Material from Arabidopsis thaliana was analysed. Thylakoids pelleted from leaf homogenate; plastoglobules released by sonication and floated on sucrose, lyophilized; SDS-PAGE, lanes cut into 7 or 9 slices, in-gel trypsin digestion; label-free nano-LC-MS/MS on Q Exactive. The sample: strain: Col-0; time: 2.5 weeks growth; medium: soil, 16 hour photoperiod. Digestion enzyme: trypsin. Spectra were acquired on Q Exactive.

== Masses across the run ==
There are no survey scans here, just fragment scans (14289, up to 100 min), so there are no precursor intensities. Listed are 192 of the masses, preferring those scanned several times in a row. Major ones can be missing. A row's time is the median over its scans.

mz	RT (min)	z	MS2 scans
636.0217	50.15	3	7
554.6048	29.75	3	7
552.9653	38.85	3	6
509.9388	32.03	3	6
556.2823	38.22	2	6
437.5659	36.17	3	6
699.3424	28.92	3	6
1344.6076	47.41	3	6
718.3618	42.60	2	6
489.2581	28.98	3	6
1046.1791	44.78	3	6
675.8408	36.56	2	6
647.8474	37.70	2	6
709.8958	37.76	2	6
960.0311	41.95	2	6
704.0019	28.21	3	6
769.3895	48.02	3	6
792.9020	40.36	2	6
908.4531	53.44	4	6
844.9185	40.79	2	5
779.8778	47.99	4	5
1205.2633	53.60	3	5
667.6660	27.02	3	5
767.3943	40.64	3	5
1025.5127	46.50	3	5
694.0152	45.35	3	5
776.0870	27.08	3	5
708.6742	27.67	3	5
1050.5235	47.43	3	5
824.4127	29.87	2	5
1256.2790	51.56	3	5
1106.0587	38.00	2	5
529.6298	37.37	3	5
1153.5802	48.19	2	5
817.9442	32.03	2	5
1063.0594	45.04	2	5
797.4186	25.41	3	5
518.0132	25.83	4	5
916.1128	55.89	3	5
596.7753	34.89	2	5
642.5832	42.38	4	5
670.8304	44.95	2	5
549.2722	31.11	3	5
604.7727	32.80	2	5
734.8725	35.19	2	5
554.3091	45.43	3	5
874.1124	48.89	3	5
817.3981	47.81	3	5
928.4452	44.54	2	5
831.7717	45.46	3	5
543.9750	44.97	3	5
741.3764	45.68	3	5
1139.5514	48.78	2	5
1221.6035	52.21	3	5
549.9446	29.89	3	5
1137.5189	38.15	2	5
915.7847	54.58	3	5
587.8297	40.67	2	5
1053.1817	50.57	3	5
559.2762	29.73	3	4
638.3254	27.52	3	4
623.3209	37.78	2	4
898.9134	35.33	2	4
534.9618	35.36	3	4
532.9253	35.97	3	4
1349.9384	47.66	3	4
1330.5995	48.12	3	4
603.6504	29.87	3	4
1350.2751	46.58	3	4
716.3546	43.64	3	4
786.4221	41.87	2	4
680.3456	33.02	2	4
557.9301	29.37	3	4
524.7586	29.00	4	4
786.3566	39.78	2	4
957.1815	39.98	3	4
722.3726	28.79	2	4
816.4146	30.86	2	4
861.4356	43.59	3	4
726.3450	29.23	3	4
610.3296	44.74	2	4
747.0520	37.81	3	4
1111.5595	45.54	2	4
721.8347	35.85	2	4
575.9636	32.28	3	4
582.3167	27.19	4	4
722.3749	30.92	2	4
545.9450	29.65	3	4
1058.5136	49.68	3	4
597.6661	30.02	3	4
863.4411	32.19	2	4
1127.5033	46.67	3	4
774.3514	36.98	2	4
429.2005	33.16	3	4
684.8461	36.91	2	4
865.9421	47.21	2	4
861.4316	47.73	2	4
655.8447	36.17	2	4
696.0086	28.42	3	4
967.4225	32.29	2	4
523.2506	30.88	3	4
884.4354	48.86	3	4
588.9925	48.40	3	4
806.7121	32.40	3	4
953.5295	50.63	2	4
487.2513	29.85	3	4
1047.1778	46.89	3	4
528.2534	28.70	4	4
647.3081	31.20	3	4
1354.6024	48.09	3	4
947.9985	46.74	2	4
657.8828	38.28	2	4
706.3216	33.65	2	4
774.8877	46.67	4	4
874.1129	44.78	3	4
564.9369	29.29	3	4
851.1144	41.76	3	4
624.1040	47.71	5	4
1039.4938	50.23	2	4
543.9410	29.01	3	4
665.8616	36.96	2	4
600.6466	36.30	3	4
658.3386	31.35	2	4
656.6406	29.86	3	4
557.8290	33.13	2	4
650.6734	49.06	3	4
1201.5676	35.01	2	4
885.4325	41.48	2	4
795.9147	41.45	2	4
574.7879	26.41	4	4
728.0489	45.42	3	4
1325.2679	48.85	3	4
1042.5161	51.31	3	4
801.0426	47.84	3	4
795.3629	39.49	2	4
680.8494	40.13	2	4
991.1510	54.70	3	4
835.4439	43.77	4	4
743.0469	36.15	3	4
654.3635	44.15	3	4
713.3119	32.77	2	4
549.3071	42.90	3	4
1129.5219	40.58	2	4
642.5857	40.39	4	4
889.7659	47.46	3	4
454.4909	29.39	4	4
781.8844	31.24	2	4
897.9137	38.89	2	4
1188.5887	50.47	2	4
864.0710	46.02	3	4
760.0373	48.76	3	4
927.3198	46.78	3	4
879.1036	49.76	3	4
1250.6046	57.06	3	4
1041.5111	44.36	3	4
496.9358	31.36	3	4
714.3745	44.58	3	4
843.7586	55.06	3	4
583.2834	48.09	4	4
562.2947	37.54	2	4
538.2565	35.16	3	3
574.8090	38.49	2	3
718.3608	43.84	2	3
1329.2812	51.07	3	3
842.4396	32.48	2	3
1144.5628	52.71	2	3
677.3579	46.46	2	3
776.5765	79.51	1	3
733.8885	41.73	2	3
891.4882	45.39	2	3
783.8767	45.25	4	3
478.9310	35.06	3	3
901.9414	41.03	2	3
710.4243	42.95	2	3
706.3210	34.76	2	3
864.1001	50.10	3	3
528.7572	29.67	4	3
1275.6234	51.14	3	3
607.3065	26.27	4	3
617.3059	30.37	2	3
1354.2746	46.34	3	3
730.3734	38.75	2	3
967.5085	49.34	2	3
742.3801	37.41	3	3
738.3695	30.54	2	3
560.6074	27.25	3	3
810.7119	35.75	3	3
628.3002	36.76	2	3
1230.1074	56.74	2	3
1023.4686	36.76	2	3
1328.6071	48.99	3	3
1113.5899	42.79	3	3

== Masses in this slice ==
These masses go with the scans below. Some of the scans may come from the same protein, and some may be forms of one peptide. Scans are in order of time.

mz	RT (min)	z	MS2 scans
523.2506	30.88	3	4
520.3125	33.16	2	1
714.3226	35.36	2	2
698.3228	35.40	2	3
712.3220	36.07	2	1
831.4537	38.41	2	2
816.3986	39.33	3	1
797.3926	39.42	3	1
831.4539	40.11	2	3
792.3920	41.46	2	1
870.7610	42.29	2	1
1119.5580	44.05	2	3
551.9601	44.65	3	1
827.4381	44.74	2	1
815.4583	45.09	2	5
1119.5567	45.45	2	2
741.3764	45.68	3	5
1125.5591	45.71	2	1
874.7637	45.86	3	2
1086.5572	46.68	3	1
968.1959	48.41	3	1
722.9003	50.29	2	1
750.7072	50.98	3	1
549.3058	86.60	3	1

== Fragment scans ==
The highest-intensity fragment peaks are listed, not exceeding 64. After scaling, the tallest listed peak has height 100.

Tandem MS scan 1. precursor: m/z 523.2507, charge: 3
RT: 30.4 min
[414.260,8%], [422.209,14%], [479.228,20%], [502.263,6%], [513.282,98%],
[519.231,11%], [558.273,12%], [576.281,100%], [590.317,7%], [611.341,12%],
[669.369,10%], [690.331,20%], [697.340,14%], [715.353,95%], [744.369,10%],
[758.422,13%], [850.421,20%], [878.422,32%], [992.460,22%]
Peak assignments:
| m/z | ion |
|---|---|
| 422.209 | y4 |
| 479.228 | y5 |
| 576.281 | y6 |
| 690.331 | y7 |
| 513.282 | b4 |
| 715.353 | b5 |
| 878.422 | b6 |
| 992.460 | b7 |
| 558.273 | y6-H2O |
| 519.231 | y9-H2O++ |
| 697.340 | b5-H2O |
| 850.421 | a6 |
Peptide candidates:
#1 RLQDW(ox)YNPGSMGK (good)
Source protein: Photosystem I chlorophyll a/b-binding protein 3-1, chloroplastic (LHCA3, Q9SY97)

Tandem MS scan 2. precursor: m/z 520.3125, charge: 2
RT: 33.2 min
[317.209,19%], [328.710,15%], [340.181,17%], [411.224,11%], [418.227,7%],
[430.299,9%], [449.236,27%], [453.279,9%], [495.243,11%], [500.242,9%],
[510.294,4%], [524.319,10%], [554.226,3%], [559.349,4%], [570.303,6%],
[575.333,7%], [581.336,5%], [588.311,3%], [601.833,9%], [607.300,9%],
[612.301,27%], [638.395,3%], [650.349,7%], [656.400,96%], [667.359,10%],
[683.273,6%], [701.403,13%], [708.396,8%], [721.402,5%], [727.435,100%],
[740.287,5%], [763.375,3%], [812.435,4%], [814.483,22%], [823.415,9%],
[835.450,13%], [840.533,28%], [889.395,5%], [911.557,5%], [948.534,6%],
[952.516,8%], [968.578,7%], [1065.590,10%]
Peak assignments:
| m/z | ion |
|---|---|
| 430.299 | y4 |
| 559.349 | y5 |
| 656.400 | y6 |
| 727.435 | y7 |
| 911.557 | y9 |
| 968.578 | y10 |
| 638.395 | y6-H2O |
| 411.224 | internal-IAPE |
| 510.294 | internal-PEILG |
Peptide candidates:
#1 AGAIAPEILGK (firm)
Source protein: Photosystem I chlorophyll a/b-binding protein 3-1, chloroplastic (LHCA3, Q9SY97)

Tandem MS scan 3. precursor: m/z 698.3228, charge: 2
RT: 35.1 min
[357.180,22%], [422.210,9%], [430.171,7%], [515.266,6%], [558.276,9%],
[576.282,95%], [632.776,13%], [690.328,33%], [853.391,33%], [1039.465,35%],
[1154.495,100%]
Compared with scan 1, this peptide measures about 172.10 Da lighter. Shared peaks include that scan's y4, y6 and y7.
Peak assignments:
| m/z | ion |
|---|---|
| 422.210 | y4 |
| 576.282 | y6 |
| 690.328 | y7 |
| 853.391 | y8 |
| 1039.465 | y9 |
| 1154.495 | y10 |
| 357.180 | b3 |
| 558.276 | y6-H2O |
| 632.776 | y11-H2O++ |
| 430.171 | internal-QDW |
Peptide candidates:
#1 LQDWYNPGSMGK (firm)
Source protein: Photosystem I chlorophyll a/b-binding protein 3-1, chloroplastic (LHCA3, Q9SY97)

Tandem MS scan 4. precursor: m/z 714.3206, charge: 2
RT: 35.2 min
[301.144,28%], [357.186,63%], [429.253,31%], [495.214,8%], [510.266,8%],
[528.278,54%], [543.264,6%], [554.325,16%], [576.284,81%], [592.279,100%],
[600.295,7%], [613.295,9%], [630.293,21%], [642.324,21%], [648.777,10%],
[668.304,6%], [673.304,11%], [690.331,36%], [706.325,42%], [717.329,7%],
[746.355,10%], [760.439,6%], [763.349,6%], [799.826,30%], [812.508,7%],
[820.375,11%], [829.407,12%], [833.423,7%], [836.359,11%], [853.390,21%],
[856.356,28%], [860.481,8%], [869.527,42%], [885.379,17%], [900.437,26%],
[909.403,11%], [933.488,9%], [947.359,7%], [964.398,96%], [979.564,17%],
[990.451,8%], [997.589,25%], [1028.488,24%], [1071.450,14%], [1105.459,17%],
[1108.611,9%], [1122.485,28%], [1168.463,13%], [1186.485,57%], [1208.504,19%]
Peak assignments: -
Peptide candidates: unidentified

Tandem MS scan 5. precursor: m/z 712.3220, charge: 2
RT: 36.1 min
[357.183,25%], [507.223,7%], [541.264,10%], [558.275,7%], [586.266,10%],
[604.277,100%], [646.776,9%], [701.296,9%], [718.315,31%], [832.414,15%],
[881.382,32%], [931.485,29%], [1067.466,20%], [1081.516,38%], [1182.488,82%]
Compared with scan 3, the neutral mass is about 28.00 Da heavier. Moved by the same mass: that scan's y6 to 604.277, y7 to 718.315, y8 to 881.382, y9 to 1067.466, y10 to 1182.488.
Peak assignments:
| m/z | ion |
|---|---|
| 507.223 | y5 |
| 604.277 | y6 |
| 718.315 | y7 |
| 881.382 | y8 |
| 1067.466 | y9 |
| 1182.488 | y10 |
| 586.266 | y6-H2O |
| 701.296 | y7-NH3 |
| 646.776 | y11-H2O++ |
Peptide candidates:
#1 LQDWYNPGS(fo)MGK (good)
Source protein: Photosystem I chlorophyll a/b-binding protein 3-1, chloroplastic (LHCA3, Q9SY97)

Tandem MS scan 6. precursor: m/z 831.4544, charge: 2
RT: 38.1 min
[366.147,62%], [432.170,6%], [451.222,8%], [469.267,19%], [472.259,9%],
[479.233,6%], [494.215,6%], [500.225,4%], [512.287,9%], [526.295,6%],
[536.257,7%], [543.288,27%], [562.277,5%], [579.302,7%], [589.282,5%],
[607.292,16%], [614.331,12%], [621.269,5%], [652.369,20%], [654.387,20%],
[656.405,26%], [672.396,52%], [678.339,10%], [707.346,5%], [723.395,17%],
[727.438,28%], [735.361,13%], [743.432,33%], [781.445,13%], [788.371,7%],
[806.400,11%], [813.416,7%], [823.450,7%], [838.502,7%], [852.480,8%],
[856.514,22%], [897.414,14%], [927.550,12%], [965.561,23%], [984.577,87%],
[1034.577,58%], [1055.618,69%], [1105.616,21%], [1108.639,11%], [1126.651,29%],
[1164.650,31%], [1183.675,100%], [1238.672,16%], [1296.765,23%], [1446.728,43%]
Peak assignments:
| m/z | ion |
|---|---|
| 672.396 | y6 |
| 743.432 | y7 |
| 856.514 | y8 |
| 927.550 | y9 |
| 984.577 | y10 |
| 1055.618 | y11 |
| 1126.651 | y12 |
| 1183.675 | y13 |
| 1296.765 | y14 |
| 366.147 | b3 |
| 479.233 | b4 |
| 536.257 | b5 |
| 607.292 | b6 |
| 678.339 | b7 |
| 735.361 | b8 |
| 806.400 | b9 |
| 654.387 | y6-H2O |
| 838.502 | y8-H2O |
| 1108.639 | y12-H2O |
| 472.259 | b5-CH4SO |
| 589.282 | b6-H2O |
| 614.331 | b7-CH4SO |
| 788.371 | b9-H2O |
| 579.302 | a6 |
| 469.267 | internal-P(ox)EIL |
Peptide candidates:
#1 FAM(ox)LGAAGAIAP(ox)EILGK (fair)
Source protein: Photosystem I chlorophyll a/b-binding protein 3-1, chloroplastic (LHCA3, Q9SY97), if the peptide is right

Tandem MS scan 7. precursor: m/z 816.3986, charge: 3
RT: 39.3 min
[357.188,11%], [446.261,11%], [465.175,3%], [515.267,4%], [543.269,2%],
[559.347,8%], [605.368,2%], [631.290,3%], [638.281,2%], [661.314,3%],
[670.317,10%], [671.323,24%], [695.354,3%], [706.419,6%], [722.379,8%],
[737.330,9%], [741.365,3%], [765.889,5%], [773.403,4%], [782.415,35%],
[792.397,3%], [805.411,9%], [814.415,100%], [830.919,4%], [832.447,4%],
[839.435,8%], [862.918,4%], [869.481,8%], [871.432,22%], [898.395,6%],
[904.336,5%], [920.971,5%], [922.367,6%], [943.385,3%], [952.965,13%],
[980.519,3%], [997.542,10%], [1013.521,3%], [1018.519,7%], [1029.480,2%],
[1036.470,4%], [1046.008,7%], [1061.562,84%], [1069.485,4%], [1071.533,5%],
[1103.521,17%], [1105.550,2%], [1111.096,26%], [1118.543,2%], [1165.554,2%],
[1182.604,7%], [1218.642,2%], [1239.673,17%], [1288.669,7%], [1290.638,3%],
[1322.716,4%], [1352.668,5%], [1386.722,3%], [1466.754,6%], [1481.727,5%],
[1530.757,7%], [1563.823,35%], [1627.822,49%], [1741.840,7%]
Compared with scan 5, the neutral mass is about 1023.54 Da heavier. Shifted by that mass: that scan's y5 to 1530.757 (y13 here), y6 to 1627.822 (y14 here), y7 to 1741.840 (y15 here).
Peak assignments:
| m/z | ion |
|---|---|
| 446.261 | y4 |
| 559.347 | y5 |
| 706.419 | y6 |
| 869.481 | y7 |
| 997.542 | y8 |
| 1239.673 | y10 |
| 1386.722 | y11 |
| 1530.757 | y13 |
| 765.889 | y13++ |
| 1627.822 | y14 |
| 814.415 | y14++ |
| 1741.840 | y15 |
| 871.432 | y15++ |
| 952.965 | y16++ |
| 1046.008 | y17++ |
| 1103.521 | y18++ |
| 980.519 | y8-NH3 |
| 1322.716 | y11-CH4SO |
| 1563.823 | y14-CH4SO |
| 782.415 | y14-CH4SO++ |
| 805.411 | y14-H2O++ |
| 839.435 | y15-CH4SO++ |
| 862.918 | y15-NH3++ |
| 920.971 | y16-CH4SO++ |
| 465.175 | internal-DWY |
| 631.290 | internal-PGSM(ox)GK(cam) |
Peptide candidates:
#1 LQDWYNPGSM(ox)GK(cam)QYFLGLEK (fair)
Source protein: Photosystem I chlorophyll a/b-binding protein 3-1, chloroplastic (LHCA3, Q9SY97), if the peptide is right

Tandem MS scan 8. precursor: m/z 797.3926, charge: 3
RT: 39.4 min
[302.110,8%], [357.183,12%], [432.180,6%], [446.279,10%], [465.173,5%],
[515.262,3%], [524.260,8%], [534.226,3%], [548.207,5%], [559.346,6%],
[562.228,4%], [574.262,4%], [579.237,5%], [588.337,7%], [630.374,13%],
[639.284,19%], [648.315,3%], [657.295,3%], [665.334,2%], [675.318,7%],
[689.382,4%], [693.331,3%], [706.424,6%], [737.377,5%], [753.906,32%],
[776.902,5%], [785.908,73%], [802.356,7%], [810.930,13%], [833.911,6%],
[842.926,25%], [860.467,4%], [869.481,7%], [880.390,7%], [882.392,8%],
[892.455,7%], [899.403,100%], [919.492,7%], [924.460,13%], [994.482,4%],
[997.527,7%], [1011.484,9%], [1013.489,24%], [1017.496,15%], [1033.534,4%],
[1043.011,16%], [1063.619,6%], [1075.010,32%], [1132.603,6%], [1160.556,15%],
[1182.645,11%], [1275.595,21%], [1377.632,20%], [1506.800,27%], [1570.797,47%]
Peak assignments:
| m/z | ion |
|---|---|
| 559.346 | y5 |
| 706.424 | y6 |
| 869.481 | y7 |
| 997.527 | y8 |
| 1182.645 | y10 |
| 737.377 | y13++ |
| 1570.797 | y14 |
| 785.908 | y14++ |
| 842.926 | y15++ |
| 924.460 | y16++ |
| 1017.496 | y17++ |
| 1075.010 | y18++ |
| 357.183 | b3 |
| 689.382 | y6-NH3 |
| 1506.800 | y14-CH4SO |
| 753.906 | y14-CH4SO++ |
| 776.902 | y14-H2O++ |
| 810.930 | y15-CH4SO++ |
| 833.911 | y15-H2O++ |
| 892.455 | y16-CH4SO++ |
| 1043.011 | y18-CH4SO++ |
| 802.356 | b6-H2O |
| 899.403 | b7-H2O |
Peptide candidates:
#1 LQDWYNPGSM(ox)GKQYFLGLEK (firm)
Source protein: Photosystem I chlorophyll a/b-binding protein 3-1, chloroplastic (LHCA3, Q9SY97)

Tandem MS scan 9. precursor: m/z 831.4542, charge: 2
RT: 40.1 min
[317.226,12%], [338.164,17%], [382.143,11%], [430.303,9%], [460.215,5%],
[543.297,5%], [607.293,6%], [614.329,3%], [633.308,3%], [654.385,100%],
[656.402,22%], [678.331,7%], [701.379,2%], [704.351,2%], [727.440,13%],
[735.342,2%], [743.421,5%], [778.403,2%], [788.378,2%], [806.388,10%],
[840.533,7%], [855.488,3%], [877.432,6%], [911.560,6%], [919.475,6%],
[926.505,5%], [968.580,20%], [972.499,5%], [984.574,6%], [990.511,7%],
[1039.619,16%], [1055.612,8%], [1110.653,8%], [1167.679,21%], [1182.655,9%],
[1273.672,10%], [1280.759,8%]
Peak assignments: -
Peptide candidates: unidentified

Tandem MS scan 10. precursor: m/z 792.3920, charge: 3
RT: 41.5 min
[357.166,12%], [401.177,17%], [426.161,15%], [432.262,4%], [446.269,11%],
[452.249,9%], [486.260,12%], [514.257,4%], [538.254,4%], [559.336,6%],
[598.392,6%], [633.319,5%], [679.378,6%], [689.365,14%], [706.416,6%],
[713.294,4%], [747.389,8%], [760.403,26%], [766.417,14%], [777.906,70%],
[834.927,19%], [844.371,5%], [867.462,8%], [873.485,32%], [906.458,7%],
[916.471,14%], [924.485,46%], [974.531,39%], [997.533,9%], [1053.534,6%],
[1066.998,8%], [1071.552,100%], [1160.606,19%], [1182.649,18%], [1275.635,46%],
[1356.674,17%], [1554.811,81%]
Peak assignments:
| m/z | ion |
|---|---|
| 446.269 | y4 |
| 559.336 | y5 |
| 706.416 | y6 |
| 997.533 | y8 |
| 1182.649 | y10 |
| 1554.811 | y14 |
| 777.906 | y14++ |
| 834.927 | y15++ |
| 916.471 | y16++ |
| 1066.998 | y18++ |
Peptide candidates:
#1 LQDWYNPGSMGKQYFLGLEK selected as M+1 (good)
Source protein: Photosystem I chlorophyll a/b-binding protein 3-1, chloroplastic (LHCA3, Q9SY97)

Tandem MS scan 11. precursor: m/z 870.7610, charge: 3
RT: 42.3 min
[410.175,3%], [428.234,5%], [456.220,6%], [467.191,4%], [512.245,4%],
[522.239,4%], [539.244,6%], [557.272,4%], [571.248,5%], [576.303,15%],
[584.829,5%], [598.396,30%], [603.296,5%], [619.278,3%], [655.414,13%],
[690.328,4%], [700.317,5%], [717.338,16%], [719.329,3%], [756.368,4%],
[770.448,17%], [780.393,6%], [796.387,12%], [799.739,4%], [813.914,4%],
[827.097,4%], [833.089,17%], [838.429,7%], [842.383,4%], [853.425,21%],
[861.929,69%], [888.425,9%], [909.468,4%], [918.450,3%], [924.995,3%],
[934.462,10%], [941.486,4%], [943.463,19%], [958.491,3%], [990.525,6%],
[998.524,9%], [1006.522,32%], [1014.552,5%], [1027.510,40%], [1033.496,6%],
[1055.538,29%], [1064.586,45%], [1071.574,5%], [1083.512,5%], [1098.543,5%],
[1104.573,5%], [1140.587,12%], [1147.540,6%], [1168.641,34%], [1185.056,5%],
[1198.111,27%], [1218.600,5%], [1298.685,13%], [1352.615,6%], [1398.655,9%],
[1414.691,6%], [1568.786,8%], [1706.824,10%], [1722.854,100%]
Peak assignments:
| m/z | ion |
|---|---|
| 576.303 | y5 |
| 780.393 | y7 |
| 990.525 | y9 |
| 1104.573 | y10 |
| 1722.854 | y16 |
| 861.929 | y16++ |
| 943.463 | y17++ |
| 1027.510 | y19++ |
| 557.272 | b7 |
| 888.425 | b10 |
| 853.425 | y16-NH3++ |
| 934.462 | y17-H2O++ |
| 603.296 | internal-PFFNP |
Peptide candidates:
#1 GLAGSGNPAYP(ox)GGPFFNPLGFGKDEK (speculative)
#2 GLAGSGNPAYPGGP(ox)FFNPLGFGKDEK (speculative)
These differ only in where the modification sits.
Source protein: Photosystem I chlorophyll a/b-binding protein 3-1, chloroplastic (LHCA3, Q9SY97), if the peptide is right

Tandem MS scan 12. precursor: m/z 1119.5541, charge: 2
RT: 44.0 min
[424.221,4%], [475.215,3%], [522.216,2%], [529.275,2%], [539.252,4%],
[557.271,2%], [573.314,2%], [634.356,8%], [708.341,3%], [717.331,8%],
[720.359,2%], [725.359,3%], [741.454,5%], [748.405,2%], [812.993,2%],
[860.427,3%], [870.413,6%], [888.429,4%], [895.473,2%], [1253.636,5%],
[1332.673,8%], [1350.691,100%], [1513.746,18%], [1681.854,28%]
Peak assignments: -
Peptide candidates: no peptide assigned

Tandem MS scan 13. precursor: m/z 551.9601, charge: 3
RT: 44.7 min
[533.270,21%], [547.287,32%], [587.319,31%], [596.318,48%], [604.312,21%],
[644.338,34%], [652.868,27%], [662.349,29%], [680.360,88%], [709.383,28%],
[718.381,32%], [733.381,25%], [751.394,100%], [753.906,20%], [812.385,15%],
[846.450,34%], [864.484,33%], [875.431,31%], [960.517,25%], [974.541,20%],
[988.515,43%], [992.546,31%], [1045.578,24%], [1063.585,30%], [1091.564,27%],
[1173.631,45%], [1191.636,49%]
Peak assignments:
| m/z | ion |
|---|---|
| 680.360 | y6 |
| 751.394 | y7 |
| 864.484 | y8 |
| 992.546 | y10 |
| 1063.585 | y11 |
| 1191.636 | y13 |
| 596.318 | y13++ |
| 652.868 | y14++ |
| 718.381 | y15++ |
| 753.906 | y16++ |
| 662.349 | y6-H2O |
| 733.381 | y7-H2O |
| 846.450 | y8-H2O |
| 974.541 | y10-H2O |
| 1045.578 | y11-H2O |
| 1173.631 | y13-H2O |
| 587.319 | y13-H2O++ |
| 644.338 | y14-NH3++ |
| 709.383 | y15-H2O++ |
Peptide candidates:
#1 FAMLGAAGAIAPEILGK + an aluminium ion in place of three protons (+23.958 Da) (site open) (good)
Source protein: Photosystem I chlorophyll a/b-binding protein 3-1, chloroplastic (LHCA3, Q9SY97)

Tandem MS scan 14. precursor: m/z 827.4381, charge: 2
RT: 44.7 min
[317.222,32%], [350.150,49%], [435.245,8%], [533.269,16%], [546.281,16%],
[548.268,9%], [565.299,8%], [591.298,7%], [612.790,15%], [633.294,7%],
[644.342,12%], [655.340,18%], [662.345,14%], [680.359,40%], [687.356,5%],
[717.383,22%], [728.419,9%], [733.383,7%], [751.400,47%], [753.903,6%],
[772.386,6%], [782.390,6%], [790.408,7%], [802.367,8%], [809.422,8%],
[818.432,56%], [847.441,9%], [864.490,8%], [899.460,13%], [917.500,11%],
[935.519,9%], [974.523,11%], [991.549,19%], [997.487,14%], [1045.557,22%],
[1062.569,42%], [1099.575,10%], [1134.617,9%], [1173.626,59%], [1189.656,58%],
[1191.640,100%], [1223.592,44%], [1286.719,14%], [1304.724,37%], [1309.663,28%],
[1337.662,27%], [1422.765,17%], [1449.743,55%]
The same neutral mass as scan 13, at another charge and at about the same time. Recurring here: scan 13's y6, y7, y8, y13 and y16++.
Peak assignments:
| m/z | ion |
|---|---|
| 317.222 | y3 |
| 680.359 | y6 |
| 751.400 | y7 |
| 864.490 | y8 |
| 935.519 | y9 |
| 1134.617 | y12 |
| 1191.640 | y13 |
| 1304.724 | y14 |
| 753.903 | y16++ |
| 350.150 | b3 |
| 591.298 | b6 |
| 662.345 | b7 |
| 790.408 | b9 |
| 974.523 | b11 |
| 1337.662 | b14 |
| 565.299 | y5-H2O |
| 733.383 | y7-H2O |
| 847.441 | y8-NH3 |
| 917.500 | y9-H2O |
| 1045.557 | y11-H2O |
| 1173.626 | y13-H2O |
| 1286.719 | y14-H2O |
| 644.342 | y14-NH3++ |
| 772.386 | b9-H2O |
| 1309.663 | a14 |
| 818.432 | p-H2O++ |
Peptide candidates:
#1 FAMLGAAGAIAPEILGK with an aluminium ion in place of three protons (+23.958 Da); the site is not settled (good)
Source protein: Photosystem I chlorophyll a/b-binding protein 3-1, chloroplastic (LHCA3, Q9SY97)

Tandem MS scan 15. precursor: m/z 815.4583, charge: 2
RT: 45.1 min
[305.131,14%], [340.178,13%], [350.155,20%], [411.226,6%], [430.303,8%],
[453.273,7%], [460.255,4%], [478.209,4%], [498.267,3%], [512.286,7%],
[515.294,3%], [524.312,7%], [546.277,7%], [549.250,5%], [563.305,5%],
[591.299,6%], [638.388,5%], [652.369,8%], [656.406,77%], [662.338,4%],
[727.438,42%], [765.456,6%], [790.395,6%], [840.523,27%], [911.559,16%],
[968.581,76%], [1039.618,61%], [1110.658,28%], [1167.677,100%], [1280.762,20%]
Compared with scan 13, the neutral mass is about 23.96 Da lighter. Shifted by that mass: scan 13's y6 to 656.406, y7 to 727.438, y8 to 840.523, y10 to 968.581, y11 to 1039.618.
Peak assignments:
| m/z | ion |
|---|---|
| 430.303 | y4 |
| 656.406 | y6 |
| 727.438 | y7 |
| 840.523 | y8 |
| 911.559 | y9 |
| 968.581 | y10 |
| 1039.618 | y11 |
| 1110.658 | y12 |
| 1167.677 | y13 |
| 1280.762 | y14 |
| 350.155 | b3 |
| 591.299 | b6 |
| 662.338 | b7 |
| 790.395 | b9 |
| 638.388 | y6-H2O |
| 563.305 | a6 |
| 411.226 | internal-IAPE |
| 453.273 | internal-PEIL |
Peptide candidates:
#1 FAMLGAAGAIAPEILGK (firm)
Source protein: Photosystem I chlorophyll a/b-binding protein 3-1, chloroplastic (LHCA3, Q9SY97)

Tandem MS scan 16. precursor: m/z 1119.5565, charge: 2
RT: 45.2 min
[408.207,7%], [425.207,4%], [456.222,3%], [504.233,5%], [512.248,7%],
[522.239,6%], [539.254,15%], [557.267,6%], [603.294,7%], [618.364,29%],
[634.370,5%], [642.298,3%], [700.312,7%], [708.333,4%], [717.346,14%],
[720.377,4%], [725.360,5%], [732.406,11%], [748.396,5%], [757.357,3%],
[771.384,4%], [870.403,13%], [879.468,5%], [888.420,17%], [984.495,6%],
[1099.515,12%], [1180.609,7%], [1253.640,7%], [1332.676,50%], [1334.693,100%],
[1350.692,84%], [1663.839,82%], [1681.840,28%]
Peak assignments:
| m/z | ion |
|---|---|
| 618.364 | y6 |
| 732.406 | y7 |
| 879.468 | y8 |
| 1253.640 | y12 |
| 1350.692 | y13 |
| 1681.840 | y16 |
| 557.267 | b7 |
| 725.360 | b9 |
| 888.420 | b10 |
| 1099.515 | b13 |
| 539.254 | b7-H2O |
| 708.333 | b9-NH3 |
| 870.403 | b10-H2O |
| 522.239 | internal-P(ox)FFN |
Peptide candidates:
#1 GLAGSGNPAYPGGP(ox)FFNPLGFGK (speculative)
#2 GLAGSGNPAYP(ox)GGPFFNPLGFGK (speculative)
These differ only in where the modification sits.
Source protein: Photosystem I chlorophyll a/b-binding protein 3-1, chloroplastic (LHCA3, Q9SY97), if the peptide is right

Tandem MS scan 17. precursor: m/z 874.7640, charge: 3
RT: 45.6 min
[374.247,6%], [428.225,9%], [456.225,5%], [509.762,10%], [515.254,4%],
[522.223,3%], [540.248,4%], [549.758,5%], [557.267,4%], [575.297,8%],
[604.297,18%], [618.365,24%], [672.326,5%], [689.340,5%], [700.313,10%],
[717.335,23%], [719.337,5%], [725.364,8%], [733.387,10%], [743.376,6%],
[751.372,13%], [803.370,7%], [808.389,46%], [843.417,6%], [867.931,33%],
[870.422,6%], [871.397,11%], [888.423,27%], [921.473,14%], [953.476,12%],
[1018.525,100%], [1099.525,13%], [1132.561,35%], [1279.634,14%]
Peak assignments:
| m/z | ion |
|---|---|
| 604.297 | y5 |
| 751.372 | y6 |
| 808.389 | y7 |
| 921.473 | y8 |
| 1018.525 | y9 |
| 509.762 | y9++ |
| 1132.561 | y10 |
| 1279.634 | y11 |
| 867.931 | y16++ |
| 557.267 | b7 |
| 725.364 | b9 |
| 888.423 | b10 |
| 1099.525 | b13 |
| 540.248 | b7-NH3 |
| 870.422 | b10-H2O |
| 871.397 | b10-NH3 |
| 456.225 | internal-PGGPF |
Peptide candidates:
#1 GLAGSGNPAYPGGPFFNPLGFGK(fo)DEK (tentative)
Source protein: Photosystem I chlorophyll a/b-binding protein 3-1, chloroplastic (LHCA3, Q9SY97), if the peptide is right

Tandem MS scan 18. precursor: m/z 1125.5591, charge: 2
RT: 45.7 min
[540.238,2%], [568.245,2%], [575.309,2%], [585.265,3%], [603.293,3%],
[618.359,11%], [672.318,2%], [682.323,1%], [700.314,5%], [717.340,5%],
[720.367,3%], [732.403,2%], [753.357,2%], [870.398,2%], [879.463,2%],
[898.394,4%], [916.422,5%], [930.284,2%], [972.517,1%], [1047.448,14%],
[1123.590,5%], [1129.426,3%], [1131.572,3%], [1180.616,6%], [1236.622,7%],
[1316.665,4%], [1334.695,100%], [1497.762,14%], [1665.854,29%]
Peak assignments:
| m/z | ion |
|---|---|
| 618.359 | y6 |
| 732.403 | y7 |
| 879.463 | y8 |
| 1123.590 | y10 |
| 1180.616 | y11 |
| 1334.695 | y13 |
| 1497.762 | y14 |
| 1665.854 | y16 |
| 585.265 | b7 |
| 682.323 | b8 |
| 753.357 | b9 |
| 916.422 | b10 |
| 568.245 | b7-NH3 |
| 898.394 | b10-H2O |
| 603.293 | internal-PFFNP |
Peptide candidates:
#1 GLAGS(fo)GNPAYPGGPFFNPLGFGK (speculative)
#2 (fo)-GLAGSGNPAYPGGPFFNPLGFGK (speculative)
These differ only in where the modification sits.
Source protein: Photosystem I chlorophyll a/b-binding protein 3-1, chloroplastic (LHCA3, Q9SY97), if the peptide is right

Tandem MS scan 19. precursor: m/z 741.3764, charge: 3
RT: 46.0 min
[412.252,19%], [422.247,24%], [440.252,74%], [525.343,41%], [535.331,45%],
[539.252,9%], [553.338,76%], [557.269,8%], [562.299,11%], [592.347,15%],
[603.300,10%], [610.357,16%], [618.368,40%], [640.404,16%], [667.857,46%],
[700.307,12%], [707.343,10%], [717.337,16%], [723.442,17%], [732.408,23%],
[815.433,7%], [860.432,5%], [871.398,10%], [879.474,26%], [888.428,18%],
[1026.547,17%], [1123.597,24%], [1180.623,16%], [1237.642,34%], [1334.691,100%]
Peak assignments:
| m/z | ion |
|---|---|
| 618.368 | y6 |
| 732.408 | y7 |
| 879.474 | y8 |
| 1026.547 | y9 |
| 1123.597 | y10 |
| 562.299 | y10++ |
| 1180.623 | y11 |
| 1237.642 | y12 |
| 1334.691 | y13 |
| 667.857 | y13++ |
| 557.269 | b7 |
| 888.428 | b10 |
| 539.252 | b7-H2O |
| 707.343 | b9-H2O |
| 871.398 | b10-NH3 |
| 860.432 | a10 |
| 603.300 | internal-PFFNP |
Peptide candidates:
#1 GLAGSGNPAYPGGPFFNPLGFGK (good)
Source protein: Photosystem I chlorophyll a/b-binding protein 3-1, chloroplastic (LHCA3, Q9SY97)

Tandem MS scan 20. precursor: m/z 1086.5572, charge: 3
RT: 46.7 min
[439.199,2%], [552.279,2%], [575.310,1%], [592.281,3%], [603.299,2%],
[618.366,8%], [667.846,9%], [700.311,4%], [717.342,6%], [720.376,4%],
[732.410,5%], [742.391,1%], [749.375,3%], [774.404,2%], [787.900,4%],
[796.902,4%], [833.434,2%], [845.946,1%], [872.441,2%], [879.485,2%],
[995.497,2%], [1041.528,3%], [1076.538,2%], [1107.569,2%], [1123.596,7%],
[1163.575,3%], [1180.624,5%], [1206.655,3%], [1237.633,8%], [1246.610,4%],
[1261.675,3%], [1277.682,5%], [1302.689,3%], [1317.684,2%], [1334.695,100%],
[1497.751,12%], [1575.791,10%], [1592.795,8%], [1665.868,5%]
Peak assignments:
| m/z | ion |
|---|---|
| 618.366 | y6 |
| 732.410 | y7 |
| 879.485 | y8 |
| 1123.596 | y10 |
| 1180.624 | y11 |
| 1237.633 | y12 |
| 1497.751 | y14 |
| 749.375 | y14++ |
| 1665.868 | y16 |
| 833.434 | y16++ |
| 439.199 | b3 |
| 552.279 | b4 |
| 1206.655 | b10 |
| 1277.682 | b11 |
| 1334.695 | b12 |
| 667.846 | b12++ |
| 1592.795 | b15 |
| 796.902 | b15++ |
| 1163.575 | y11-NH3 |
| 592.281 | b5-NH3 |
| 1076.538 | b9-NH3 |
| 1317.684 | b12-NH3 |
| 1575.791 | b15-NH3 |
| 787.900 | b15-H2O++ |
| 872.441 | b17-NH3++ |
| 1107.569 | b22-H2O++ |
Peptide candidates:
#1 QYFLGLEK(cam)GLAGSGNPAYPGGPFFNPLGFGK (speculative)
#2 QYFLGLE(cam)KGLAGSGNPAYPGGPFFNPLGFGK (speculative)
These differ only in where the modification sits.
Source protein: Photosystem I chlorophyll a/b-binding protein 3-1, chloroplastic (LHCA3, Q9SY97), if the peptide is right

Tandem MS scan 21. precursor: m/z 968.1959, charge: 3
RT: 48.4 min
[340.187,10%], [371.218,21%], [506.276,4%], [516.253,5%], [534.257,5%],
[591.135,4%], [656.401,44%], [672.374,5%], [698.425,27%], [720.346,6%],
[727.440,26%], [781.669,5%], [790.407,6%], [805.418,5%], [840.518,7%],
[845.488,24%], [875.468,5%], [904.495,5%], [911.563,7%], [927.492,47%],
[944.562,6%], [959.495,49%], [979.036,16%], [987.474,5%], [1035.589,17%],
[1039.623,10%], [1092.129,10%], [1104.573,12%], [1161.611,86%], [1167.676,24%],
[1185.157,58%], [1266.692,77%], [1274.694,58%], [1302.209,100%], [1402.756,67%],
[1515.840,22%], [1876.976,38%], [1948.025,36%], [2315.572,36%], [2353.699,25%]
Relative to scan 15, the neutral mass is about 1272.66 Da heavier. Shared peaks include scan 15's y6, y7, y8, y9, y11 and y13.
Peak assignments:
| m/z | ion |
|---|---|
| 656.401 | y6 |
| 727.440 | y7 |
| 840.518 | y8 |
| 911.563 | y9 |
| 1039.623 | y11 |
| 1167.676 | y13 |
| 979.036 | y20++ |
| 1035.589 | y21++ |
| 1092.129 | y22++ |
| 1185.157 | y24++ |
| 1266.692 | y25++ |
| 1302.209 | y26++ |
| 720.346 | b6 |
| 1402.756 | b12-H2O |
| 959.495 | b18-NH3++ |
| 340.187 | internal-PEI |
Peptide candidates:
#1 WLAYGEIINGRFAMLGAAGAIAPEILGK (good)
Source protein: Photosystem I chlorophyll a/b-binding protein 3-1, chloroplastic (LHCA3, Q9SY97)

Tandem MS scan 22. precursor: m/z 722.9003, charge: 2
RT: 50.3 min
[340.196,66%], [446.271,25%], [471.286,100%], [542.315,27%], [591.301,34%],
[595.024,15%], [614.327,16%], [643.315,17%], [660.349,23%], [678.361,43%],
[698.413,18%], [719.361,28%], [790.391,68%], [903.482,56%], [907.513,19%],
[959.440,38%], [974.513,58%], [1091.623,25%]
Compared with scan 15, the neutral mass is about 185.12 Da lighter. Recurring here: that scan's b6 and b9. Moved by the same mass: that scan's y6 to 471.286 (y4 here), y7 to 542.315 (y5 here).
Peak assignments:
| m/z | ion |
|---|---|
| 471.286 | y4 |
| 542.315 | y5 |
| 591.301 | b6 |
| 719.361 | b8 |
| 790.391 | b9 |
| 903.482 | b10 |
| 974.513 | b11 |
| 907.513 | y10-H2O |
Peptide candidates:
#1 FAMLGAAGAIAPEIL (good)
Source protein: Photosystem I chlorophyll a/b-binding protein 3-1, chloroplastic (LHCA3, Q9SY97)

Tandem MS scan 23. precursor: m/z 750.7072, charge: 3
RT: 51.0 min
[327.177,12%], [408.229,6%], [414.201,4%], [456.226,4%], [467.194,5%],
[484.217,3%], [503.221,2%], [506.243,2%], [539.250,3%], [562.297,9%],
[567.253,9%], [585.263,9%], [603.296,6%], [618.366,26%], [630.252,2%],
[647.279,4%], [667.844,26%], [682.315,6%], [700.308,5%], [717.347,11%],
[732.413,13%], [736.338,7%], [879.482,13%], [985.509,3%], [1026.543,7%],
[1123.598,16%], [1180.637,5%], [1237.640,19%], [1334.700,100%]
Peak assignments:
| m/z | ion |
|---|---|
| 408.229 | y4 |
| 618.366 | y6 |
| 732.413 | y7 |
| 879.482 | y8 |
| 1026.543 | y9 |
| 1123.598 | y10 |
| 562.297 | y10++ |
| 1180.637 | y11 |
| 1237.640 | y12 |
| 1334.700 | y13 |
| 667.844 | y13++ |
| 414.201 | b5 |
| 585.263 | b7 |
| 682.315 | b8 |
| 567.253 | b7-H2O |
| 736.338 | b9-NH3 |
| 456.226 | internal-PGGPF |
| 506.243 | internal-PFFN |
| 603.296 | internal-PFFNP |
Peptide candidates:
#1 (fo)-GLAGSGNPAYPGGPFFNPLGFGK (tentative)
#2 GLAGS(fo)GNPAYPGGPFFNPLGFGK (tentative)
These differ only in where the modification sits.
Source protein: Photosystem I chlorophyll a/b-binding protein 3-1, chloroplastic (LHCA3, Q9SY97)

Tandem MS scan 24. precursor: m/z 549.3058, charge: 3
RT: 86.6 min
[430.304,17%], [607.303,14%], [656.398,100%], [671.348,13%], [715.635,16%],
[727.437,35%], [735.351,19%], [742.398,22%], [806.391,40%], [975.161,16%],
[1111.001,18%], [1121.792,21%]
Relative to scan 15, this peptide measures about 15.99 Da heavier. The peaks in common include that scan's y4, y6 and y7. Moved by the same mass: scan 15's b9 to 806.391.
Peak assignments:
| m/z | ion |
|---|---|
| 430.304 | y4 |
| 656.398 | y6 |
| 727.437 | y7 |
| 735.351 | b8 |
| 806.391 | b9 |
Peptide candidates:
#1 FAM(ox)LGAAGAIAPEILGK (good)
Source protein: Photosystem I chlorophyll a/b-binding protein 3-1, chloroplastic (LHCA3, Q9SY97)

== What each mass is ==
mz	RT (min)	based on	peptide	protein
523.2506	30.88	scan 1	RLQDW(ox)YNPGSMGK	LHCA3
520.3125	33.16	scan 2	AGAIAPEILGK	LHCA3
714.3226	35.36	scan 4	unassigned	-
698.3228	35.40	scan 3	LQDWYNPGSMGK	LHCA3
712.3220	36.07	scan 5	LQDWYNPGS(fo)MGK	LHCA3
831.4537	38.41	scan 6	FAM(ox)LGAAGAIAP(ox)EILGK (uncertain)	LHCA3, if the peptide is right
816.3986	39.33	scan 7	LQDWYNPGSM(ox)GK(cam)QYFLGLEK (uncertain)	LHCA3, if the peptide is right
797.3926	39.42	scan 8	LQDWYNPGSM(ox)GKQYFLGLEK	LHCA3
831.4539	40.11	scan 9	unassigned	-
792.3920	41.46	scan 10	LQDWYNPGSMGKQYFLGLEK selected as M+1	LHCA3
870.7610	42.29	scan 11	GLAGSGNPAYP(ox)GGPFFNPLGFGKDEK (only a guess)	LHCA3, if the peptide is right
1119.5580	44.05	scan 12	unassigned	-
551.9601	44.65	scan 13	FAMLGAAGAIAPEILGK with an aluminium ion in place of three protons (+23.958 Da) (unlocalised)	LHCA3
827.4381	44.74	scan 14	FAMLGAAGAIAPEILGK and an aluminium ion in place of three protons (+23.958 Da), position not fixed by the fragments	LHCA3
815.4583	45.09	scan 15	FAMLGAAGAIAPEILGK	LHCA3
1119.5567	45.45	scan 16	GLAGSGNPAYPGGP(ox)FFNPLGFGK (only a guess)	LHCA3, if the peptide is right
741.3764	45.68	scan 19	GLAGSGNPAYPGGPFFNPLGFGK	LHCA3
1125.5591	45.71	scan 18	GLAGS(fo)GNPAYPGGPFFNPLGFGK (only a guess)	LHCA3, if the peptide is right
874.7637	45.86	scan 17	GLAGSGNPAYPGGPFFNPLGFGK(fo)DEK (only a guess)	LHCA3, if the peptide is right
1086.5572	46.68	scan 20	QYFLGLEK(cam)GLAGSGNPAYPGGPFFNPLGFGK (only a guess)	LHCA3, if the peptide is right
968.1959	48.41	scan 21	WLAYGEIINGRFAMLGAAGAIAPEILGK	LHCA3
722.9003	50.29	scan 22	FAMLGAAGAIAPEIL	LHCA3
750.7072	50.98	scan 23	(fo)-GLAGSGNPAYPGGPFFNPLGFGK (site uncertain)	LHCA3
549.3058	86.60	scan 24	FAM(ox)LGAAGAIAPEILGK	LHCA3

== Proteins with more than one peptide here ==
- Scans 1, 2, 3, 5, 8, 10, 13, 14, 15, 19, 21, 22, 23 and 24: 8 peptides of Photosystem I chlorophyll a/b-binding protein 3-1, chloroplastic (LHCA3, Q9SY97). These scans cover residues 95-122 and 170-213 of its 273 residues. Scans 6, 7, 11, 16, 17, 18 and 20 may belong here too.